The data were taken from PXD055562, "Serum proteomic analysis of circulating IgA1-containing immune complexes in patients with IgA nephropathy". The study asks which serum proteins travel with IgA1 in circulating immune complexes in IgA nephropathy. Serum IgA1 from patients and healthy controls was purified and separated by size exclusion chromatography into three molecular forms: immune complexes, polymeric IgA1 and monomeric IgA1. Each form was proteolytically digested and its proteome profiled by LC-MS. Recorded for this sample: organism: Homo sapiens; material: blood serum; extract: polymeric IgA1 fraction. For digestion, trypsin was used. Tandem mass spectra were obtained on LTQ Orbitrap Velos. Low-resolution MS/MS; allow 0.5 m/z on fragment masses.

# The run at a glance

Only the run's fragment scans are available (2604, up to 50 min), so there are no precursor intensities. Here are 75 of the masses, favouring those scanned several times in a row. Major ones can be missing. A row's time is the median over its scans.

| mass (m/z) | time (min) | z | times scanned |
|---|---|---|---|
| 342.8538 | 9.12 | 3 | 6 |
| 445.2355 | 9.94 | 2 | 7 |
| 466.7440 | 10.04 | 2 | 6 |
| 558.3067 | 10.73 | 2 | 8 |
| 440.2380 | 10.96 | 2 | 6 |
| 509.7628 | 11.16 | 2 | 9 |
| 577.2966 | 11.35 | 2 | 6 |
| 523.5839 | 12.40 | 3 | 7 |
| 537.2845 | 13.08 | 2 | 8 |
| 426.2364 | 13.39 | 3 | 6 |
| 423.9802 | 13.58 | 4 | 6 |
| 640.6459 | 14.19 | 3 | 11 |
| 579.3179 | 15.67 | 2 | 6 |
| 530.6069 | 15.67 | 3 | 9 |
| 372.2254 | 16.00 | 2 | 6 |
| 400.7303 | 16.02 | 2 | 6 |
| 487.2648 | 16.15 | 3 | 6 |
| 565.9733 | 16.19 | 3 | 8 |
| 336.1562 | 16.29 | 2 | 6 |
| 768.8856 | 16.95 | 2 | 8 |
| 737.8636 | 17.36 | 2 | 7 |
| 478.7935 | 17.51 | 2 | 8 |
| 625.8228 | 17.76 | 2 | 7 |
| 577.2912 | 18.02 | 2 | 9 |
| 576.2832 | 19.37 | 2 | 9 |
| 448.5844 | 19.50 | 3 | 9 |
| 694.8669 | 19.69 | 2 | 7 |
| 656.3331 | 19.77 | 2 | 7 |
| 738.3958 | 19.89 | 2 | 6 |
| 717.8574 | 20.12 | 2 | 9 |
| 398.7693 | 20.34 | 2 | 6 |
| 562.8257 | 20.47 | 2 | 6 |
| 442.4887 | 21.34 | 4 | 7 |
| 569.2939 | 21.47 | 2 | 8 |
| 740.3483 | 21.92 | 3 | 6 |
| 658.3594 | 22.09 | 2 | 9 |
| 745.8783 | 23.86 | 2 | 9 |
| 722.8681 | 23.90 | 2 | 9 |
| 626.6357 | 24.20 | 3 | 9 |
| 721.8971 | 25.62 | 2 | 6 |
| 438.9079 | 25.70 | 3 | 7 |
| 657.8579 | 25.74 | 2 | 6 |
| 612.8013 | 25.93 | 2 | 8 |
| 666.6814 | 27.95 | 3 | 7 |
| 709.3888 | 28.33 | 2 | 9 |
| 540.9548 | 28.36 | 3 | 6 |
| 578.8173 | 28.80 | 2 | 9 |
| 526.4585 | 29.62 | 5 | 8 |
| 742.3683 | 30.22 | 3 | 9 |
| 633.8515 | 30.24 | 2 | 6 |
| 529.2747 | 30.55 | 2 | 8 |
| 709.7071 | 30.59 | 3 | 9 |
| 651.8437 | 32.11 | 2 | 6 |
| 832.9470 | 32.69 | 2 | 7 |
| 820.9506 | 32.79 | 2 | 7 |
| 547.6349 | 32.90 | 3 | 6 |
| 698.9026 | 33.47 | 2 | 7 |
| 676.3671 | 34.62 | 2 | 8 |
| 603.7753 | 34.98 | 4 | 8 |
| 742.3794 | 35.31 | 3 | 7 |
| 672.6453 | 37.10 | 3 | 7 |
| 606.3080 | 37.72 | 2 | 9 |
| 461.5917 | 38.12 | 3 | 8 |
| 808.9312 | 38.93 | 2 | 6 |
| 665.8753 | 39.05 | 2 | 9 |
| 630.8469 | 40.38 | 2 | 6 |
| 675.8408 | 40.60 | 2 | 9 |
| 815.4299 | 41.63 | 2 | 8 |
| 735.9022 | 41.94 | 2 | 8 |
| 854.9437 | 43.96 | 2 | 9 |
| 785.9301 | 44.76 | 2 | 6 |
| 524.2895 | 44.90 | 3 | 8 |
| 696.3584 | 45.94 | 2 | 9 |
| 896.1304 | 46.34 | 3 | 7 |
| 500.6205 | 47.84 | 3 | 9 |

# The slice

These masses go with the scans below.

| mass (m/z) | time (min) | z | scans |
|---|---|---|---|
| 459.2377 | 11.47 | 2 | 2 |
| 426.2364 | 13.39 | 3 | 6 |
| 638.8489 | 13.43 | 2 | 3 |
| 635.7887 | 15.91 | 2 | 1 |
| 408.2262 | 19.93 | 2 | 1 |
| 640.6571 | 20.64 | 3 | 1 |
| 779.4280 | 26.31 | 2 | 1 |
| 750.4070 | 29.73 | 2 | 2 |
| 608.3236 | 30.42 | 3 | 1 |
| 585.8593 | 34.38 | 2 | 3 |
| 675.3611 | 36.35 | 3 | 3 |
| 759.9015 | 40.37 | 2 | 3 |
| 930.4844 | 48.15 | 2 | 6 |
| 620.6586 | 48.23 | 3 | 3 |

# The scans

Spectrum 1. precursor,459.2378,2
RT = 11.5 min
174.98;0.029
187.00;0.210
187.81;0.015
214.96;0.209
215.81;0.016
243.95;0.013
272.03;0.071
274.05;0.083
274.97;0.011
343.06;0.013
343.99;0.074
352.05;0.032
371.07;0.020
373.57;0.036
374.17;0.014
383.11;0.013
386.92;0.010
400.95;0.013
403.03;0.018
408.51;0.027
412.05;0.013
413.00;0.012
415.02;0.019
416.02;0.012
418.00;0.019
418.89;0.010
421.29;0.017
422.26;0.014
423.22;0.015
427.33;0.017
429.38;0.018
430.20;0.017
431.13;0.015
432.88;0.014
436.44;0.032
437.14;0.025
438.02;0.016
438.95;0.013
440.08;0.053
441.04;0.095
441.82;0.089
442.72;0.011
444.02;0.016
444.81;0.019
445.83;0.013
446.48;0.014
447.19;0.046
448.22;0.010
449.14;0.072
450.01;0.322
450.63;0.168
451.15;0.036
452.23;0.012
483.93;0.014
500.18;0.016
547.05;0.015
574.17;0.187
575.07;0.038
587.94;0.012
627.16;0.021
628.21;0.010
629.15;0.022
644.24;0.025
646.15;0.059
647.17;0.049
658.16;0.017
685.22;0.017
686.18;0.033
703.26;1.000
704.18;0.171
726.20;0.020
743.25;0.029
Assignment: TLENGEVR, highly likely, 95%
Interpreted peaks:
y6+ 703.26
precursor-H2O++ 450.01
a2+ 187.00
b2+ 214.96
y5+ 574.17
y6+ iso1 704.18
b4-NH3+ 441.04
y2+ 274.05
b3+ 343.99
b4-H2O+ 440.08
y5+ iso1 575.07
y6-NH3+ 686.18
y6++ 352.05
b7+ 743.25
y1+ 174.98
b6+ 644.24
b6-NH3+ 627.16
b6-NH3+ iso1 628.21

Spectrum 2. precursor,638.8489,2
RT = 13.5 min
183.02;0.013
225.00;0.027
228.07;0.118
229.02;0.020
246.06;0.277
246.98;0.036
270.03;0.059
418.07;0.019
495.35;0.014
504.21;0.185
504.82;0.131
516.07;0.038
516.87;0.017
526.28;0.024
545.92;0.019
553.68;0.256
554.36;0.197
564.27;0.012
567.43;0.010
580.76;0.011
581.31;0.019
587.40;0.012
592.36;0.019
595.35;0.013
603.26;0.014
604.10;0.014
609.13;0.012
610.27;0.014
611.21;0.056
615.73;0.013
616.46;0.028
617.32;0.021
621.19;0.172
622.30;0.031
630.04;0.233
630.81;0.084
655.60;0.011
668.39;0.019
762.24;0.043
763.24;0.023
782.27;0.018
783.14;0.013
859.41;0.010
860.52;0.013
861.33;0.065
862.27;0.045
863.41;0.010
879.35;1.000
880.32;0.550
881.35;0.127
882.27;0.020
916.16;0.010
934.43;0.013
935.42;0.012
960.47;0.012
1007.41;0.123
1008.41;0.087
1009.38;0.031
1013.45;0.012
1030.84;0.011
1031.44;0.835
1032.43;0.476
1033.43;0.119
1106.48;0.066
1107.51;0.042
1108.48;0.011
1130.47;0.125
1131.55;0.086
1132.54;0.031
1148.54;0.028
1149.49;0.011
Assignment: AVVKPNSYGDVK, almost certain, 99%
Interpreted peaks:
y8+ 879.35
b10+ 1031.44
y8+ iso1 880.32
b10+ iso1 1032.43
y2+ 246.06
y10++ 553.68
precursor-H2O++ 630.04
y9++ 504.21
b11+ 1130.47
y9+ 1007.41
y2-H2O+ 228.07
y9+ iso1 1008.41
b11+ iso1 1131.55
y10+ 1106.48
y8-H2O+ 861.33
b3+ 270.03
y10+ iso1 1107.51

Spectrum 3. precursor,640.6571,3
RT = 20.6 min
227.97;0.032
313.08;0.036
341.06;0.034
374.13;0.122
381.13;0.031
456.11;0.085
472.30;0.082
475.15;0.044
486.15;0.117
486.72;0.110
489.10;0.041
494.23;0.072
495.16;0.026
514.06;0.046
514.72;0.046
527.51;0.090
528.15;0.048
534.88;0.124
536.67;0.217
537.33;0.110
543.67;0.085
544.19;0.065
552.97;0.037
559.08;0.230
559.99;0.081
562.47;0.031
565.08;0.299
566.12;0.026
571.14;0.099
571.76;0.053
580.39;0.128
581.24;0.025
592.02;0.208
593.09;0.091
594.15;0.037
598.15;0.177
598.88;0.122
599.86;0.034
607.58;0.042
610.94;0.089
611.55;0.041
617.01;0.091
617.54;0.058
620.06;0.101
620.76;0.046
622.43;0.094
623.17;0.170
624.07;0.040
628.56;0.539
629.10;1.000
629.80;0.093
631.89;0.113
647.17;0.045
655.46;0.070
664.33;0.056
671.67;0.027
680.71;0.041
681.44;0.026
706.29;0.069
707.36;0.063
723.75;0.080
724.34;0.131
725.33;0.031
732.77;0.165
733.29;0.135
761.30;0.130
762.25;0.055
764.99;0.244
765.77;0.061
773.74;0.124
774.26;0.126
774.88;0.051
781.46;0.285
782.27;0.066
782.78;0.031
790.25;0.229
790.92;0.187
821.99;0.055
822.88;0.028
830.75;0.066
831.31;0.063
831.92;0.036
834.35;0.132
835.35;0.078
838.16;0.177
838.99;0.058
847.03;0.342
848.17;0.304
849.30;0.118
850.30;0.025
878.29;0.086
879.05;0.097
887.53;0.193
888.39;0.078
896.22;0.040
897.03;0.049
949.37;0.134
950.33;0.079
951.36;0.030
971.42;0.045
Assignment: AGVLDHLQHTSNSADNLK, almost certain, 99%
Interpreted peaks:
b12-H2O++ 628.56
y15++ 847.03
y14++ 790.25
b10++ 536.67
b17++ or y16-H2O++ 887.53
y16+++ 598.15
y13++ 732.77
y9+ 949.37
b8+ 834.35
y7+ 761.30
b11++ 580.39
b15++ 774.26
y3+ 374.13
b9++ 486.15
y10++ 543.67
b5+ 456.11
y9+ iso1 950.33
b8+ iso1 835.35
b7+ 706.29
y12++ 664.33
y7+ iso1 762.25
y6+ 647.17
b9+ 971.42
b4+ 341.06
b3+ 227.97

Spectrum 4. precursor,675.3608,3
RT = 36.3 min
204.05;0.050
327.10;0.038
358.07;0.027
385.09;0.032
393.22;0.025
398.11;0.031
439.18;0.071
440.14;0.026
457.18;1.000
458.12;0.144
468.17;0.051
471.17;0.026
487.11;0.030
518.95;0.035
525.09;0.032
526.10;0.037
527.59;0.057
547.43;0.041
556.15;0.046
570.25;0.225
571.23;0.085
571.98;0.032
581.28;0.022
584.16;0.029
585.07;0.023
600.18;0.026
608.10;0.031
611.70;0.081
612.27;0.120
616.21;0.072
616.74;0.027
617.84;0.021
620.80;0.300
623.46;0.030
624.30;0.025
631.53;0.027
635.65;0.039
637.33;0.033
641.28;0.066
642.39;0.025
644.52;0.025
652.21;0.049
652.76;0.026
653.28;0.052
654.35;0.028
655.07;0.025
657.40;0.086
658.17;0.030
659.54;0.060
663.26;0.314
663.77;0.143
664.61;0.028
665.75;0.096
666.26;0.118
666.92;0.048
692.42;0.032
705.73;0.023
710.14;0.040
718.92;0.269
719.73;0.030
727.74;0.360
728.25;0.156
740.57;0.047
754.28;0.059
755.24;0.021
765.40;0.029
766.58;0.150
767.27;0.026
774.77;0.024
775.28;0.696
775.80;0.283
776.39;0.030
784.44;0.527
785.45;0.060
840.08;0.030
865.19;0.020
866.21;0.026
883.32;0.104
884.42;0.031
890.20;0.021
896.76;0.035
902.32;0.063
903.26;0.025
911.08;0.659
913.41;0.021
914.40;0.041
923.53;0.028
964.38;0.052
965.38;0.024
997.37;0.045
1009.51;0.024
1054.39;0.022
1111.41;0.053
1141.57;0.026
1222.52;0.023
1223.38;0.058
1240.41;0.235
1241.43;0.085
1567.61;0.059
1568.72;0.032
Assignment: QVVADQLENGGEITLPGVGK, almost certain, 99%
Interpreted peaks:
y5+ 457.18
b15-H2O++ 775.28
b18++ 911.08
y8+ 784.44
b14++ 727.74
b12++ 620.80
b14-H2O++ 718.92
b12+ 1240.41
y6+ 570.25
y5+ iso1 458.12
b8+ 883.32
b12+ iso1 1241.43
b12-H2O++ 611.70
y5-H2O+ 439.18
b6+ 641.28
y8+ iso1 785.45
b7+ 754.28
b15+ 1567.61
b11+ 1111.41
y7-H2O+ 653.28
y2+ 204.05
b11++ 556.15
b9+ 997.37
b3+ 327.10
y14++ 692.42
b15+ iso1 1568.72
b4+ 398.11
b8+ iso1 884.42
y12+ 1141.57
b6+ iso1 642.39
y11-H2O+ 1009.51
b12-H2O+ 1222.52
b10+ 1054.39
y9+ 913.41
b7+ iso1 755.24

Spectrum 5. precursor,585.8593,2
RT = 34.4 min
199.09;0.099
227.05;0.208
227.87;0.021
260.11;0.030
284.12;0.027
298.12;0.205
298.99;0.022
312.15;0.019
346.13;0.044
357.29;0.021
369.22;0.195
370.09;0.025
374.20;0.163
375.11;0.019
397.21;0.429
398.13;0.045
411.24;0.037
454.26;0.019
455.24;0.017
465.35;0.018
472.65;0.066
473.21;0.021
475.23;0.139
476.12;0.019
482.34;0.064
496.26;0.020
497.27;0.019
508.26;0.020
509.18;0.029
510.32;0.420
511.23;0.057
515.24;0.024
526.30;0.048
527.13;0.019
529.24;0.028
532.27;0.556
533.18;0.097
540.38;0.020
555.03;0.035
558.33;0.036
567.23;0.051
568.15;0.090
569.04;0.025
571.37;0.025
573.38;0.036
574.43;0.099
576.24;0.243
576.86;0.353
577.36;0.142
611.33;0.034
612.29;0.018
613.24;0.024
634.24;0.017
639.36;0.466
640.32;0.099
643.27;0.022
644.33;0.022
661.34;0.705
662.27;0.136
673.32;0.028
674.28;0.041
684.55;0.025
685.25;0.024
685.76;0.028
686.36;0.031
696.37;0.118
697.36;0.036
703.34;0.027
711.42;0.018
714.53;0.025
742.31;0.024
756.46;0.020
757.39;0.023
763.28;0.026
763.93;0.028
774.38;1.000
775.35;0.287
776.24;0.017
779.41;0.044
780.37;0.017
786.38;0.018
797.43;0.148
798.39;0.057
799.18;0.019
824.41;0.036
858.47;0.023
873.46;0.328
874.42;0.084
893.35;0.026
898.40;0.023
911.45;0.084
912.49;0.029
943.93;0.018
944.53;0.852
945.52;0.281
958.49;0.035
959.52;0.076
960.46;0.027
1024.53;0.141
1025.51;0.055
Assignment: LLAVLEGTNLK, almost certain, 99%
Interpreted peaks:
y7+ 774.38
y9+ 944.53
y6+ 661.34
y5+ 532.27
b6+ 639.36
b4+ 397.21
b5+ 510.32
precursor-H2O++ 576.86
y8+ 873.46
y7+ iso1 775.35
y9+ iso1 945.52
b2+ 227.05
b3+ 298.12
a4+ 369.22
y3+ 374.20
b8+ 797.43
b10+ 1024.53
y4+ 475.23
y6+ iso1 662.27
b7+ 696.37
a2+ 199.09
b6+ iso1 640.32
y5+ iso1 533.18
y8+ iso1 874.42
b9+ 911.45
a5+ 482.34
b8+ iso1 798.39
b5+ iso1 511.23
b10+ iso1 1025.51
b4+ iso1 398.13
b8-H2O+ 779.41
b7+ iso1 697.36
a6+ 611.33
y2+ 260.11
b9+ iso1 912.49
y5-NH3+ 515.24
y7-NH3+ 757.39
y6-H2O+ 643.27
y3+ iso1 375.11
y4+ iso1 476.12
b8-H2O+ iso1 780.37

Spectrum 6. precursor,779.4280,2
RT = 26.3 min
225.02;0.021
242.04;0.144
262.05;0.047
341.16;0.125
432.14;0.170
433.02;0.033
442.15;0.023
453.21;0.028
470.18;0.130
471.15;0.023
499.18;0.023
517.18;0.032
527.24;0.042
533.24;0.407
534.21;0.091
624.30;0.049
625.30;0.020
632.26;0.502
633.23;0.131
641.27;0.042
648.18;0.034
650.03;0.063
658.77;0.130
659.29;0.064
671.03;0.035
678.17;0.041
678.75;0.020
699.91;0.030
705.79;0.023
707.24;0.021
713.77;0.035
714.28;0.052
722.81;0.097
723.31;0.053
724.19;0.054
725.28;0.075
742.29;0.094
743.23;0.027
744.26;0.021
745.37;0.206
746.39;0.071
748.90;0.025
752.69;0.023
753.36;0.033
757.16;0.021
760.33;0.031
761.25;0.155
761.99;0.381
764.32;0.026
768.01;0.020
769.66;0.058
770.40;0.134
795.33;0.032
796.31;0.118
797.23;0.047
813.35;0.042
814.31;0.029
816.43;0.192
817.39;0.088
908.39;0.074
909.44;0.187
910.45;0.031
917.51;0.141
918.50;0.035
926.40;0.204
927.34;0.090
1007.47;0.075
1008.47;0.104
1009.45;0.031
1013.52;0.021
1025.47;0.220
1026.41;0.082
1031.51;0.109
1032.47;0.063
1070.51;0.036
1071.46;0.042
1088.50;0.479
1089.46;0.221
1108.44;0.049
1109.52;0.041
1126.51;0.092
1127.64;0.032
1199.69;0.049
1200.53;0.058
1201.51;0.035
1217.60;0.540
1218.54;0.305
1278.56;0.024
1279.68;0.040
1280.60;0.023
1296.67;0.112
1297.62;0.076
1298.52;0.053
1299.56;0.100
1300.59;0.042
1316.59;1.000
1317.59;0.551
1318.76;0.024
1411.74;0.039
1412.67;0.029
Assignment: IQVEGNTAIVTGIDK, almost certain, 99%
Interpreted peaks:
y13+ 1316.59
y13+ iso1 1317.59
y12+ 1217.60
y6+ 632.26
y11+ 1088.50
y5+ 533.24
y12+ iso1 1218.54
y11+ iso1 1089.46
b10+ 1025.47
y7+ 745.37
b9+ 926.40
y8+ 816.43
b9-NH3+ 909.44
y4+ 432.14
b2+ 242.04
y9+ 917.51
precursor-H2O++ 770.40
y6+ iso1 633.23
y13++ 658.77
b4+ 470.18
b3+ 341.16
b8-NH3+ 796.31
b13+ 1296.67
y10+ 1031.51
b10-NH3+ 1008.47
y13-NH3+ 1299.56
y14++ 722.81
b7+ 742.29
b11+ 1126.51
y5+ iso1 534.21
b9+ iso1 927.34
y8+ iso1 817.39
b10+ iso1 1026.41
b13+ iso1 1297.62
b10-H2O+ 1007.47
b7-NH3+ 725.28
b9-H2O+ 908.39
y7+ iso1 746.39
y10+ iso1 1032.47
y12-NH3+ 1200.53
b11-H2O+ 1108.44
b6-NH3+ 624.30
y2+ 262.05
b8-NH3+ iso1 797.23
b8+ 813.35
y11-NH3+ 1071.46
b5+ 527.24
y13-NH3+ iso1 1300.59
b6+ 641.27
b13-NH3+ 1279.68
b14+ 1411.74
y11-H2O+ 1070.51
y9+ iso1 918.50
y12-NH3+ iso1 1201.51
y4+ iso1 433.02
b8-H2O+ 795.33
b11+ iso1 1127.64
b9-NH3+ iso1 910.45
b10-NH3+ iso1 1009.45
b14+ iso1 1412.67
b8+ iso1 814.31
b4-NH3+ 453.21
b7+ iso1 743.23
b13-H2O+ 1278.56
b4+ iso1 471.15
a5+ 499.18
a4+ 442.15
b13-NH3+ iso1 1280.60
y10-H2O+ 1013.52
b2-NH3+ 225.02
b6-NH3+ iso1 625.30

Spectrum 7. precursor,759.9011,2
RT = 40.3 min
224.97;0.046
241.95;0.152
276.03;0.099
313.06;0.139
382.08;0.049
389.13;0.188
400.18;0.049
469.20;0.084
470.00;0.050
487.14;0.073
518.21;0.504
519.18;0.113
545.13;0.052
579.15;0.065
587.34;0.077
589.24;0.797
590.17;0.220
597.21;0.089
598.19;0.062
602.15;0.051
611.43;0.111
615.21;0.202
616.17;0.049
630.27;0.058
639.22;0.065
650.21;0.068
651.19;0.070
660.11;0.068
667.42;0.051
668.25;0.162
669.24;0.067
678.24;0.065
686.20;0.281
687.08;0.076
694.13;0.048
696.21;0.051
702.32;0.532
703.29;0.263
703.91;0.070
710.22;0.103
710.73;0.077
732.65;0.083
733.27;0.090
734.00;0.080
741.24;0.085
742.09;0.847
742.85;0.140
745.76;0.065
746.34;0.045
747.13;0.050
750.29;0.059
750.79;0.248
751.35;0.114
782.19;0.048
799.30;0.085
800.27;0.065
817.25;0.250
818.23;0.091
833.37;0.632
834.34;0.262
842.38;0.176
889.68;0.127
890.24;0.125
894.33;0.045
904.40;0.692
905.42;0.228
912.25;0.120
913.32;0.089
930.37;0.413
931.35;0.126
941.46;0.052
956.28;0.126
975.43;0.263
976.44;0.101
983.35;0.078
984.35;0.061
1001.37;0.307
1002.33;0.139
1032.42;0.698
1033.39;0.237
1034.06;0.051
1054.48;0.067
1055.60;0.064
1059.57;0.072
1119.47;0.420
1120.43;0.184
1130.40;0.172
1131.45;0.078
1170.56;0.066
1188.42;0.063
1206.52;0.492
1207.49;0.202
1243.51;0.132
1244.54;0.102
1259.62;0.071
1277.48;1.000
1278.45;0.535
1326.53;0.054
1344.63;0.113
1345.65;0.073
Assignment: LQASSGAAMIAELTR, almost certain, 99%
Interpreted peaks:
y13+ 1277.48
y5+ 589.24
y10+ 1032.42
y8+ 904.40
y7+ 833.37
y13+ iso1 1278.45
y6+ 702.32
y4+ 518.21
y12+ 1206.52
y11+ 1119.47
b10+ 930.37
b11+ 1001.37
b8+ 686.20
y9+ 975.43
y7+ iso1 834.34
b9+ 817.25
precursor-H2O++ 750.79
y10+ iso1 1033.39
y8+ iso1 905.42
y5+ iso1 590.17
b7+ 615.21
y12+ iso1 1207.49
y3+ 389.13
y11+ iso1 1120.43
b12+ 1130.40
b8-H2O+ 668.25
b2+ 241.95
b3+ 313.06
b11+ iso1 1002.33
b13+ 1243.51
b10+ iso1 931.35
y4+ iso1 519.18
b14+ 1344.63
b13+ iso1 1244.54
y9+ iso1 976.44
y2+ 276.03
b9+ iso1 818.23
b7-H2O+ 597.21
b9-H2O+ 799.30
b5-H2O+ 469.20
b12+ iso1 1131.45
b11-H2O+ 983.35
b8+ iso1 687.08
b14+ iso1 1345.65
b5+ 487.14
y13-H2O+ 1259.62
y13++ 639.22
y12-H2O+ 1188.42
b14-H2O+ 1326.53
b4+ 400.18
b4-H2O+ 382.08
b7+ iso1 616.17
b2-NH3+ 224.97

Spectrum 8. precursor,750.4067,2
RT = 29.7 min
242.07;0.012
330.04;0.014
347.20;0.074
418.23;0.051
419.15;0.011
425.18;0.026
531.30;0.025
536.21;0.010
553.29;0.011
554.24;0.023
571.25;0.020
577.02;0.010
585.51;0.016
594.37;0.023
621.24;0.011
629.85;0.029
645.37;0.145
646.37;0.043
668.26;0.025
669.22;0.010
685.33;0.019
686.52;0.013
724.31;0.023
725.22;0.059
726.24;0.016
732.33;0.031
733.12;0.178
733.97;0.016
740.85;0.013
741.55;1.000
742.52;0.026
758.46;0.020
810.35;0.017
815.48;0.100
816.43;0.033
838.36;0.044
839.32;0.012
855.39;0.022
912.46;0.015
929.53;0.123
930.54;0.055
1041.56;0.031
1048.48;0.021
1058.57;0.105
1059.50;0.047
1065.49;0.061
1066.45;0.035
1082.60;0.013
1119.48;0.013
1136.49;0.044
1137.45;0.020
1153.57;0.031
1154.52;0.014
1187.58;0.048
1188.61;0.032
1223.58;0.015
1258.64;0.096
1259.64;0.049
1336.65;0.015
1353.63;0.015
Assignment: QLAEENGINLASIK, almost certain, 99%
Interpreted peaks:
precursor-H2O++ 741.55
y6+ 645.37
y9+ 929.53
y10+ 1058.57
y8+ 815.48
y12+ 1258.64
y3+ 347.20
b10-NH3+ 1065.49
b7-NH3+ 725.22
y9+ iso1 930.54
y4+ 418.23
y12+ iso1 1259.64
y11+ 1187.58
y10+ iso1 1059.50
b8-NH3+ 838.36
b11-NH3+ 1136.49
y6+ iso1 646.37
b10-NH3+ iso1 1066.45
y8+ iso1 816.43
y11+ iso1 1188.61
b11+ 1153.57
y10-NH3+ 1041.56
y12++ 629.85
b4-NH3+ 425.18
y5+ 531.30
b6-NH3+ 668.26
b7-H2O+ 724.31
b5-NH3+ 554.24
y11++ 594.37
b8+ 855.39
b11-NH3+ iso1 1137.45
b5+ 571.25
b6+ 685.33
b7-NH3+ iso1 726.24
b11+ iso1 1154.52
b8-NH3+ iso1 839.32
b5-H2O+ 553.29
y4+ iso1 419.15
b6-NH3+ iso1 669.22

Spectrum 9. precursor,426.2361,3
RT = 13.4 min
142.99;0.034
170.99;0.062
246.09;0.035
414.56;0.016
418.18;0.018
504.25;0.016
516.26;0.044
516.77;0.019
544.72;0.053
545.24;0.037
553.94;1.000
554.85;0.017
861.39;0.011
Assignment: AVVKPNSYGDVK, highly likely, 90%
Interpreted peaks:
y10++ 553.94
b2+ 170.99
y10-H2O++ 544.72
b10++ 516.26
y2+ 246.09
a2+ 142.99
y4+ 418.18

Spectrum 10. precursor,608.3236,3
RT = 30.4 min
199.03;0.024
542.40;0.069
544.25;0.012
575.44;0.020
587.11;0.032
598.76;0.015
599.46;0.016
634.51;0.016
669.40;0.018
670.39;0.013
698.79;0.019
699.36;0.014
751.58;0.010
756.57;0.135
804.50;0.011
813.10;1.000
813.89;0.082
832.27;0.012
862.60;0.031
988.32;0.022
Assignment: VVLDENDNVLHSELVK, highly likely, 90%
Interpreted peaks:
y14++ 813.10
y13++ 756.57
y14+++ 542.40
y15++ 862.60
b2+ 199.03

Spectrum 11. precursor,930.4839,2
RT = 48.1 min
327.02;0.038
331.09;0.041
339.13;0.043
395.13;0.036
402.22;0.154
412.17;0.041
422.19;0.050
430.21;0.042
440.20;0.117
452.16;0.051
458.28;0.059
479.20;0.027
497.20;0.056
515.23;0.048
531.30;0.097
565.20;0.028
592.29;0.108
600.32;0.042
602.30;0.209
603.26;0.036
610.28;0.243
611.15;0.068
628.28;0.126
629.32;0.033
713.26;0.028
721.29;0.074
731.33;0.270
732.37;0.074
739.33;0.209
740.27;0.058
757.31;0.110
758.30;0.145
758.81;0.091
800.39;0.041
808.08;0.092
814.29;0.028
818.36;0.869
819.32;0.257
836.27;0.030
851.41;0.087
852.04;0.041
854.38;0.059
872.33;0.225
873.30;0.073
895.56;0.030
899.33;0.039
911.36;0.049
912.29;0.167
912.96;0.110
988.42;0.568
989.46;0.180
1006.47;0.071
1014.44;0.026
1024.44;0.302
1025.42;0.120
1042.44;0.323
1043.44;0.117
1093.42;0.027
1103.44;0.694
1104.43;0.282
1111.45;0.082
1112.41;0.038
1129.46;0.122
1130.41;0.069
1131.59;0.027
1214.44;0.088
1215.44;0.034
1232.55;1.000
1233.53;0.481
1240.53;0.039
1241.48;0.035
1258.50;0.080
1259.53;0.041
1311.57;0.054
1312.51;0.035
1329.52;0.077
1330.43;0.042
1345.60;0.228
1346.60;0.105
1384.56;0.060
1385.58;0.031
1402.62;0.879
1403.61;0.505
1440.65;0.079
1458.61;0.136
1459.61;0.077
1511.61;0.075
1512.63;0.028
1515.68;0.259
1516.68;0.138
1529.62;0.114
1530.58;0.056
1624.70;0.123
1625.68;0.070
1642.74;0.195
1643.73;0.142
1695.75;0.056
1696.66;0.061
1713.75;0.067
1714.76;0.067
Assignment: GTSVLGLEDGLSEAEALAK, almost certain, 99%
Interpreted peaks:
y12+ 1232.55
y14+ 1402.62
y8+ 818.36
y11+ 1103.44
y10+ 988.42
y14+ iso1 1403.61
y12+ iso1 1233.53
b11+ 1042.44
b11-H2O+ 1024.44
y11+ iso1 1104.43
y7+ 731.33
y15+ 1515.68
y8+ iso1 819.32
b7-H2O+ 610.28
y13+ 1345.60
b9+ 872.33
y6+ 602.30
b8-H2O+ 739.33
b17+ 1642.74
y10+ iso1 989.46
y4+ 402.22
y15++ 758.30
b17+ iso1 1643.73
y15+ iso1 1516.68
b15+ 1458.61
b7+ 628.28
b17-H2O+ 1624.70
b12+ 1129.46
b11-H2O+ iso1 1025.42
b5-H2O+ 440.20
b11+ iso1 1043.44
b16+ 1529.62
b8+ 757.31
y13+ iso1 1346.60
y5+ 531.30
y16++ 808.08
y12-H2O+ 1214.44
y17++ 851.41
b12-H2O+ 1111.45
b13+ 1258.50
b15-H2O+ 1440.65
b14+ 1329.52
b15+ iso1 1459.61
b16-H2O+ 1511.61
y7+ iso1 732.37
b9+ iso1 873.30
b17-H2O+ iso1 1625.68
b12+ iso1 1130.41
b7-H2O+ iso1 611.15
b18+ 1713.75
b18+ iso1 1714.76
b18-H2O+ iso1 1696.66
y14-H2O+ 1384.56
b9-H2O+ 854.38
b5+ 458.28
b6-H2O+ 497.20
b16+ iso1 1530.58
b18-H2O+ 1695.75
b14-H2O+ 1311.57
b10-H2O+ 911.36
b6+ 515.23
a5+ 430.21
a7+ 600.32
b14+ iso1 1330.43
y8-H2O+ 800.39
b13+ iso1 1259.53
y3+ 331.09
b13-H2O+ 1240.53
b12-H2O+ iso1 1112.41
b4-H2O+ 327.02
y6+ iso1 603.26
b13-H2O+ iso1 1241.48
b14-H2O+ iso1 1312.51
b7+ iso1 629.32
b16-H2O+ iso1 1512.63
y7-H2O+ 713.26
a11+ 1014.44

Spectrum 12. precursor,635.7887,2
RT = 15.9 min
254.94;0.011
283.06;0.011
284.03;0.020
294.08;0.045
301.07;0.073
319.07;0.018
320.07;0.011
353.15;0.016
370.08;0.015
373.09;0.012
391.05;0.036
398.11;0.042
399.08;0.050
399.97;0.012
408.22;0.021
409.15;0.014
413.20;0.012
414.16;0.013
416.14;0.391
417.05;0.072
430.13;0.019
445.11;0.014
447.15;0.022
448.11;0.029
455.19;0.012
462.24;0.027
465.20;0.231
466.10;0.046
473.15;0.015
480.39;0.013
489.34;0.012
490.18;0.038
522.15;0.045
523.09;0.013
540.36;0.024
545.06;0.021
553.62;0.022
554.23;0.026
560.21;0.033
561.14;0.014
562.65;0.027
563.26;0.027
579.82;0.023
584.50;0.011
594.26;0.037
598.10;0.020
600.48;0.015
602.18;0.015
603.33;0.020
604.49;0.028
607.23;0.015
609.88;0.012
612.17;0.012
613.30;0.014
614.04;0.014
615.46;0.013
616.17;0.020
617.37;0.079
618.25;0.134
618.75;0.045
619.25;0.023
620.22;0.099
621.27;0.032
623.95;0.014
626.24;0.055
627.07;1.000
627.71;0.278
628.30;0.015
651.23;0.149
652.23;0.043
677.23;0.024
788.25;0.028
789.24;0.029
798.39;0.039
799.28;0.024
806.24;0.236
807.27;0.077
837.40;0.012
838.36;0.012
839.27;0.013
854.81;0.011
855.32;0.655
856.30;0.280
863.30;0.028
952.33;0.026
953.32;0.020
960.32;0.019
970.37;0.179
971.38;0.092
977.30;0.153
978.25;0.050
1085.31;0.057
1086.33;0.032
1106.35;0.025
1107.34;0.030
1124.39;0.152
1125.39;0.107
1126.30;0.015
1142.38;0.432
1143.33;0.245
Assignment: KGDDGFGEGNFK, almost certain, 99%
Interpreted peaks:
precursor-H2O++ 627.07
y8+ 855.32
y11+ 1142.38
b4+ 416.14
y8+ iso1 856.30
precursor-NH3++ 627.71
y11+ iso1 1143.33
b8+ 806.24
y4+ 465.20
y9+ 970.37
b10+ 977.30
b11+ 1124.39
y6+ 651.23
b6+ 620.22
y9+ iso1 971.38
b8+ iso1 807.27
b3+ 301.07
b4+ iso1 417.05
y10+ 1085.31
b4-NH3+ 399.08
b10+ iso1 978.25
y4+ iso1 466.10
y2+ 294.08
y6+ iso1 652.23
b4-H2O+ 398.11
y7+ 798.39
y5+ 594.26
b6+ iso1 621.27
y10+ iso1 1086.33
b11-NH3+ 1107.34
y4-NH3+ 448.11
b8-NH3+ 789.24
b8-H2O+ 788.25
b9+ 863.30
y9-H2O+ 952.33
b11-H2O+ 1106.35
y7+ iso1 799.28
b7+ 677.23
y4-H2O+ 447.15
y3+ 408.22
b4-NH3+ iso1 399.97

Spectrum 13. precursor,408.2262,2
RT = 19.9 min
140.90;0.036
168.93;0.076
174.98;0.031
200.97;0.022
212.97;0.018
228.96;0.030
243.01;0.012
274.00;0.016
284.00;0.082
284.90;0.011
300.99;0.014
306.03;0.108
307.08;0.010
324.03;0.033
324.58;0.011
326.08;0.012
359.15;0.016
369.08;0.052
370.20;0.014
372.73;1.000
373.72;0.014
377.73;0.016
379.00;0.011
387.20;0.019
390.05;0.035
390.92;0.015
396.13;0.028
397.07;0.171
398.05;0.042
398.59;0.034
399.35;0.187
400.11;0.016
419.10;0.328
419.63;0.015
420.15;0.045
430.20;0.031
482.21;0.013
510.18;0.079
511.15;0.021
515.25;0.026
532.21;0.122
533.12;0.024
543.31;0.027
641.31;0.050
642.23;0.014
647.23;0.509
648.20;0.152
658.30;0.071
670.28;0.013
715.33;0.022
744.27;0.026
Assignment: APDILMR, almost certain, 99%
Interpreted peaks:
y6++ 372.73
y5+ 647.23
y3+ 419.10
precursor-H2O++ 399.35
b4+ 397.07
y5+ iso1 648.20
y4+ 532.21
y2+ 306.03
b3+ 284.00
b5+ 510.18
b2+ 168.93
a4+ 369.08
b6+ 641.31
b4+ iso1 398.05
a2+ 140.90
y5++ 324.03
y1+ 174.98
y6+ 744.27
y4-NH3+ 515.25
y4+ iso1 533.12
b5+ iso1 511.15
b6+ iso1 642.23

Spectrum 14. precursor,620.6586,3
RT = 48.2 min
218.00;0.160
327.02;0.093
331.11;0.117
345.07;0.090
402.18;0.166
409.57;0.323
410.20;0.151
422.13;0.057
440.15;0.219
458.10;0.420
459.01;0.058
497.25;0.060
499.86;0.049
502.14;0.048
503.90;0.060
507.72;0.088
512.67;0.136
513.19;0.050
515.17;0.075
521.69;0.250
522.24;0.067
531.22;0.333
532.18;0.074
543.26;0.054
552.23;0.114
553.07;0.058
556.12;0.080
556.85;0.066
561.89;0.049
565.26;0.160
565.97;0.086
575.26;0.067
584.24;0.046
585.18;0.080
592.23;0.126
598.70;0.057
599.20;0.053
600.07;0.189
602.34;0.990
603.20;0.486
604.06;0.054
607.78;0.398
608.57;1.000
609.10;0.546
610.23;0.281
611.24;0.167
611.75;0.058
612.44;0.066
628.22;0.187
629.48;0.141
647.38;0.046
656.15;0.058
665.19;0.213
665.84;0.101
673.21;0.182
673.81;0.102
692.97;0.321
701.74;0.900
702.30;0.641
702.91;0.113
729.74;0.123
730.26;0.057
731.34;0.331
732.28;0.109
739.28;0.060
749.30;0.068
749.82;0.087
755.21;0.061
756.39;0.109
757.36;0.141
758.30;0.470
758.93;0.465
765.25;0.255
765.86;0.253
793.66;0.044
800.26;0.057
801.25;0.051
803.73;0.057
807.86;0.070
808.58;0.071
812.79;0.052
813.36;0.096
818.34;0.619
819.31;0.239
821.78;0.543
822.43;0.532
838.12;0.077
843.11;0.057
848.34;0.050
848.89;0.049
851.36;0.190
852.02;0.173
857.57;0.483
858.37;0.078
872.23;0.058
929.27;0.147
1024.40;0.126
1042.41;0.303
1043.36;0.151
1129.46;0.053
The same neutral mass as scan 11, in a different charge state and at about the same time. Shared peaks include scan 11's y4+, y5+, y6+, y7+, y8+, y15++, y16++ and y17++.
Assignment: GTSVLGLEDGLSEAEALAK, almost certain, 99%
Interpreted peaks:
y6+ 602.34
y14++ 701.74
y8+ 818.34
b17++ 821.78
y6+ iso1 603.20
b18++ 857.57
y15++ 758.30
b5+ 458.10
y5+ 531.22
y7+ 731.34
b11+ 1042.41
b16++ 765.25
b11++ 521.69
y8+ iso1 819.31
b5-H2O+ 440.15
b14++ 665.19
y17++ 851.36
b7+ 628.22
y13++ 673.21
y4+ 402.18
y2+ or a3+ 218.00
b12++ 565.26
b11+ iso1 1043.36
b10+ 929.27
b8+ 757.36
b11-H2O++ 512.67
b15++ 729.74
y3+ 331.11
y11++ 552.23
b16-H2O++ 756.39
y7+ iso1 732.28
b4-H2O+ 327.02
b4+ 345.07
b6+ 515.17
y5+ iso1 532.18
y16++ 807.86
b6-H2O+ 497.25
b8-H2O+ 739.28
b5+ iso1 459.01
b12+ 1129.46
y6-H2O+ 584.24

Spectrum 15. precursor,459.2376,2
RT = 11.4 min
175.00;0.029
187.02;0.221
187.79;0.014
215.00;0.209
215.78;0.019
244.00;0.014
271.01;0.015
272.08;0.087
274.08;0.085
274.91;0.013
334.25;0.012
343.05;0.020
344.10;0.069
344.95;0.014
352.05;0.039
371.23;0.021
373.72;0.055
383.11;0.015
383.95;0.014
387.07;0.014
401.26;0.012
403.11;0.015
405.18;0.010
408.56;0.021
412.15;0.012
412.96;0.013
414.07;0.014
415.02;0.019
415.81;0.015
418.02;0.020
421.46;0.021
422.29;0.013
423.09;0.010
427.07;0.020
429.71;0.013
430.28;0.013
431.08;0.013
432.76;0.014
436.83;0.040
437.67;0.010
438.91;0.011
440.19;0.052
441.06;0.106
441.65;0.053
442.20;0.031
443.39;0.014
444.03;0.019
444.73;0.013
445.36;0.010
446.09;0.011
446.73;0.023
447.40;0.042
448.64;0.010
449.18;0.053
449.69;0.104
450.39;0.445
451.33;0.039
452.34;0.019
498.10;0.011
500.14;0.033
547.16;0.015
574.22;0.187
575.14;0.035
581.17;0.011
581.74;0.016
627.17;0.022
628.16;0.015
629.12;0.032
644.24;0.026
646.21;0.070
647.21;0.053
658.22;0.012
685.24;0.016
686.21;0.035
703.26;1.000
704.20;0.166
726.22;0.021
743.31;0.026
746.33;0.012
Same precursor as scan 1 and at about the same time. The peaks in common include that scan's b2+, b3+, b6+, b7+, y1+, y2+, y5+ and y6+.
Assignment: TLENGEVR, almost certain, 99%
Interpreted peaks:
y6+ 703.26
precursor-H2O++ 450.39
a2+ 187.02
b2+ 215.00
y5+ 574.22
y6+ iso1 704.20
b4-NH3+ 441.06
y2+ 274.08
b3+ 344.10
b4-H2O+ 440.19
y6-NH3+ 686.21
y5+ iso1 575.14
y1+ 175.00
b6+ 644.24
b7+ 743.31
b6-NH3+ 627.17
b7-NH3+ 726.22

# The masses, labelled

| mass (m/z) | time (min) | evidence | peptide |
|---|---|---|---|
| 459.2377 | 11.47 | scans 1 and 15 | TLENGEVR |
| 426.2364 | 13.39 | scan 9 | AVVKPNSYGDVK |
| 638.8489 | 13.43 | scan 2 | AVVKPNSYGDVK |
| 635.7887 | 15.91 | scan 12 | KGDDGFGEGNFK |
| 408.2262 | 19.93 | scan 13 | APDILMR |
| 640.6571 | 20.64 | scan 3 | AGVLDHLQHTSNSADNLK |
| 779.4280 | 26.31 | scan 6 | IQVEGNTAIVTGIDK |
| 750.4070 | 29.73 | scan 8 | QLAEENGINLASIK |
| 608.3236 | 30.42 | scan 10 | VVLDENDNVLHSELVK |
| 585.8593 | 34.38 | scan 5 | LLAVLEGTNLK |
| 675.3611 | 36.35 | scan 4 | QVVADQLENGGEITLPGVGK |
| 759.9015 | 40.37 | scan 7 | LQASSGAAMIAELTR |
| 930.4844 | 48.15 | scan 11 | GTSVLGLEDGLSEAEALAK |
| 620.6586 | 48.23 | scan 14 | GTSVLGLEDGLSEAEALAK |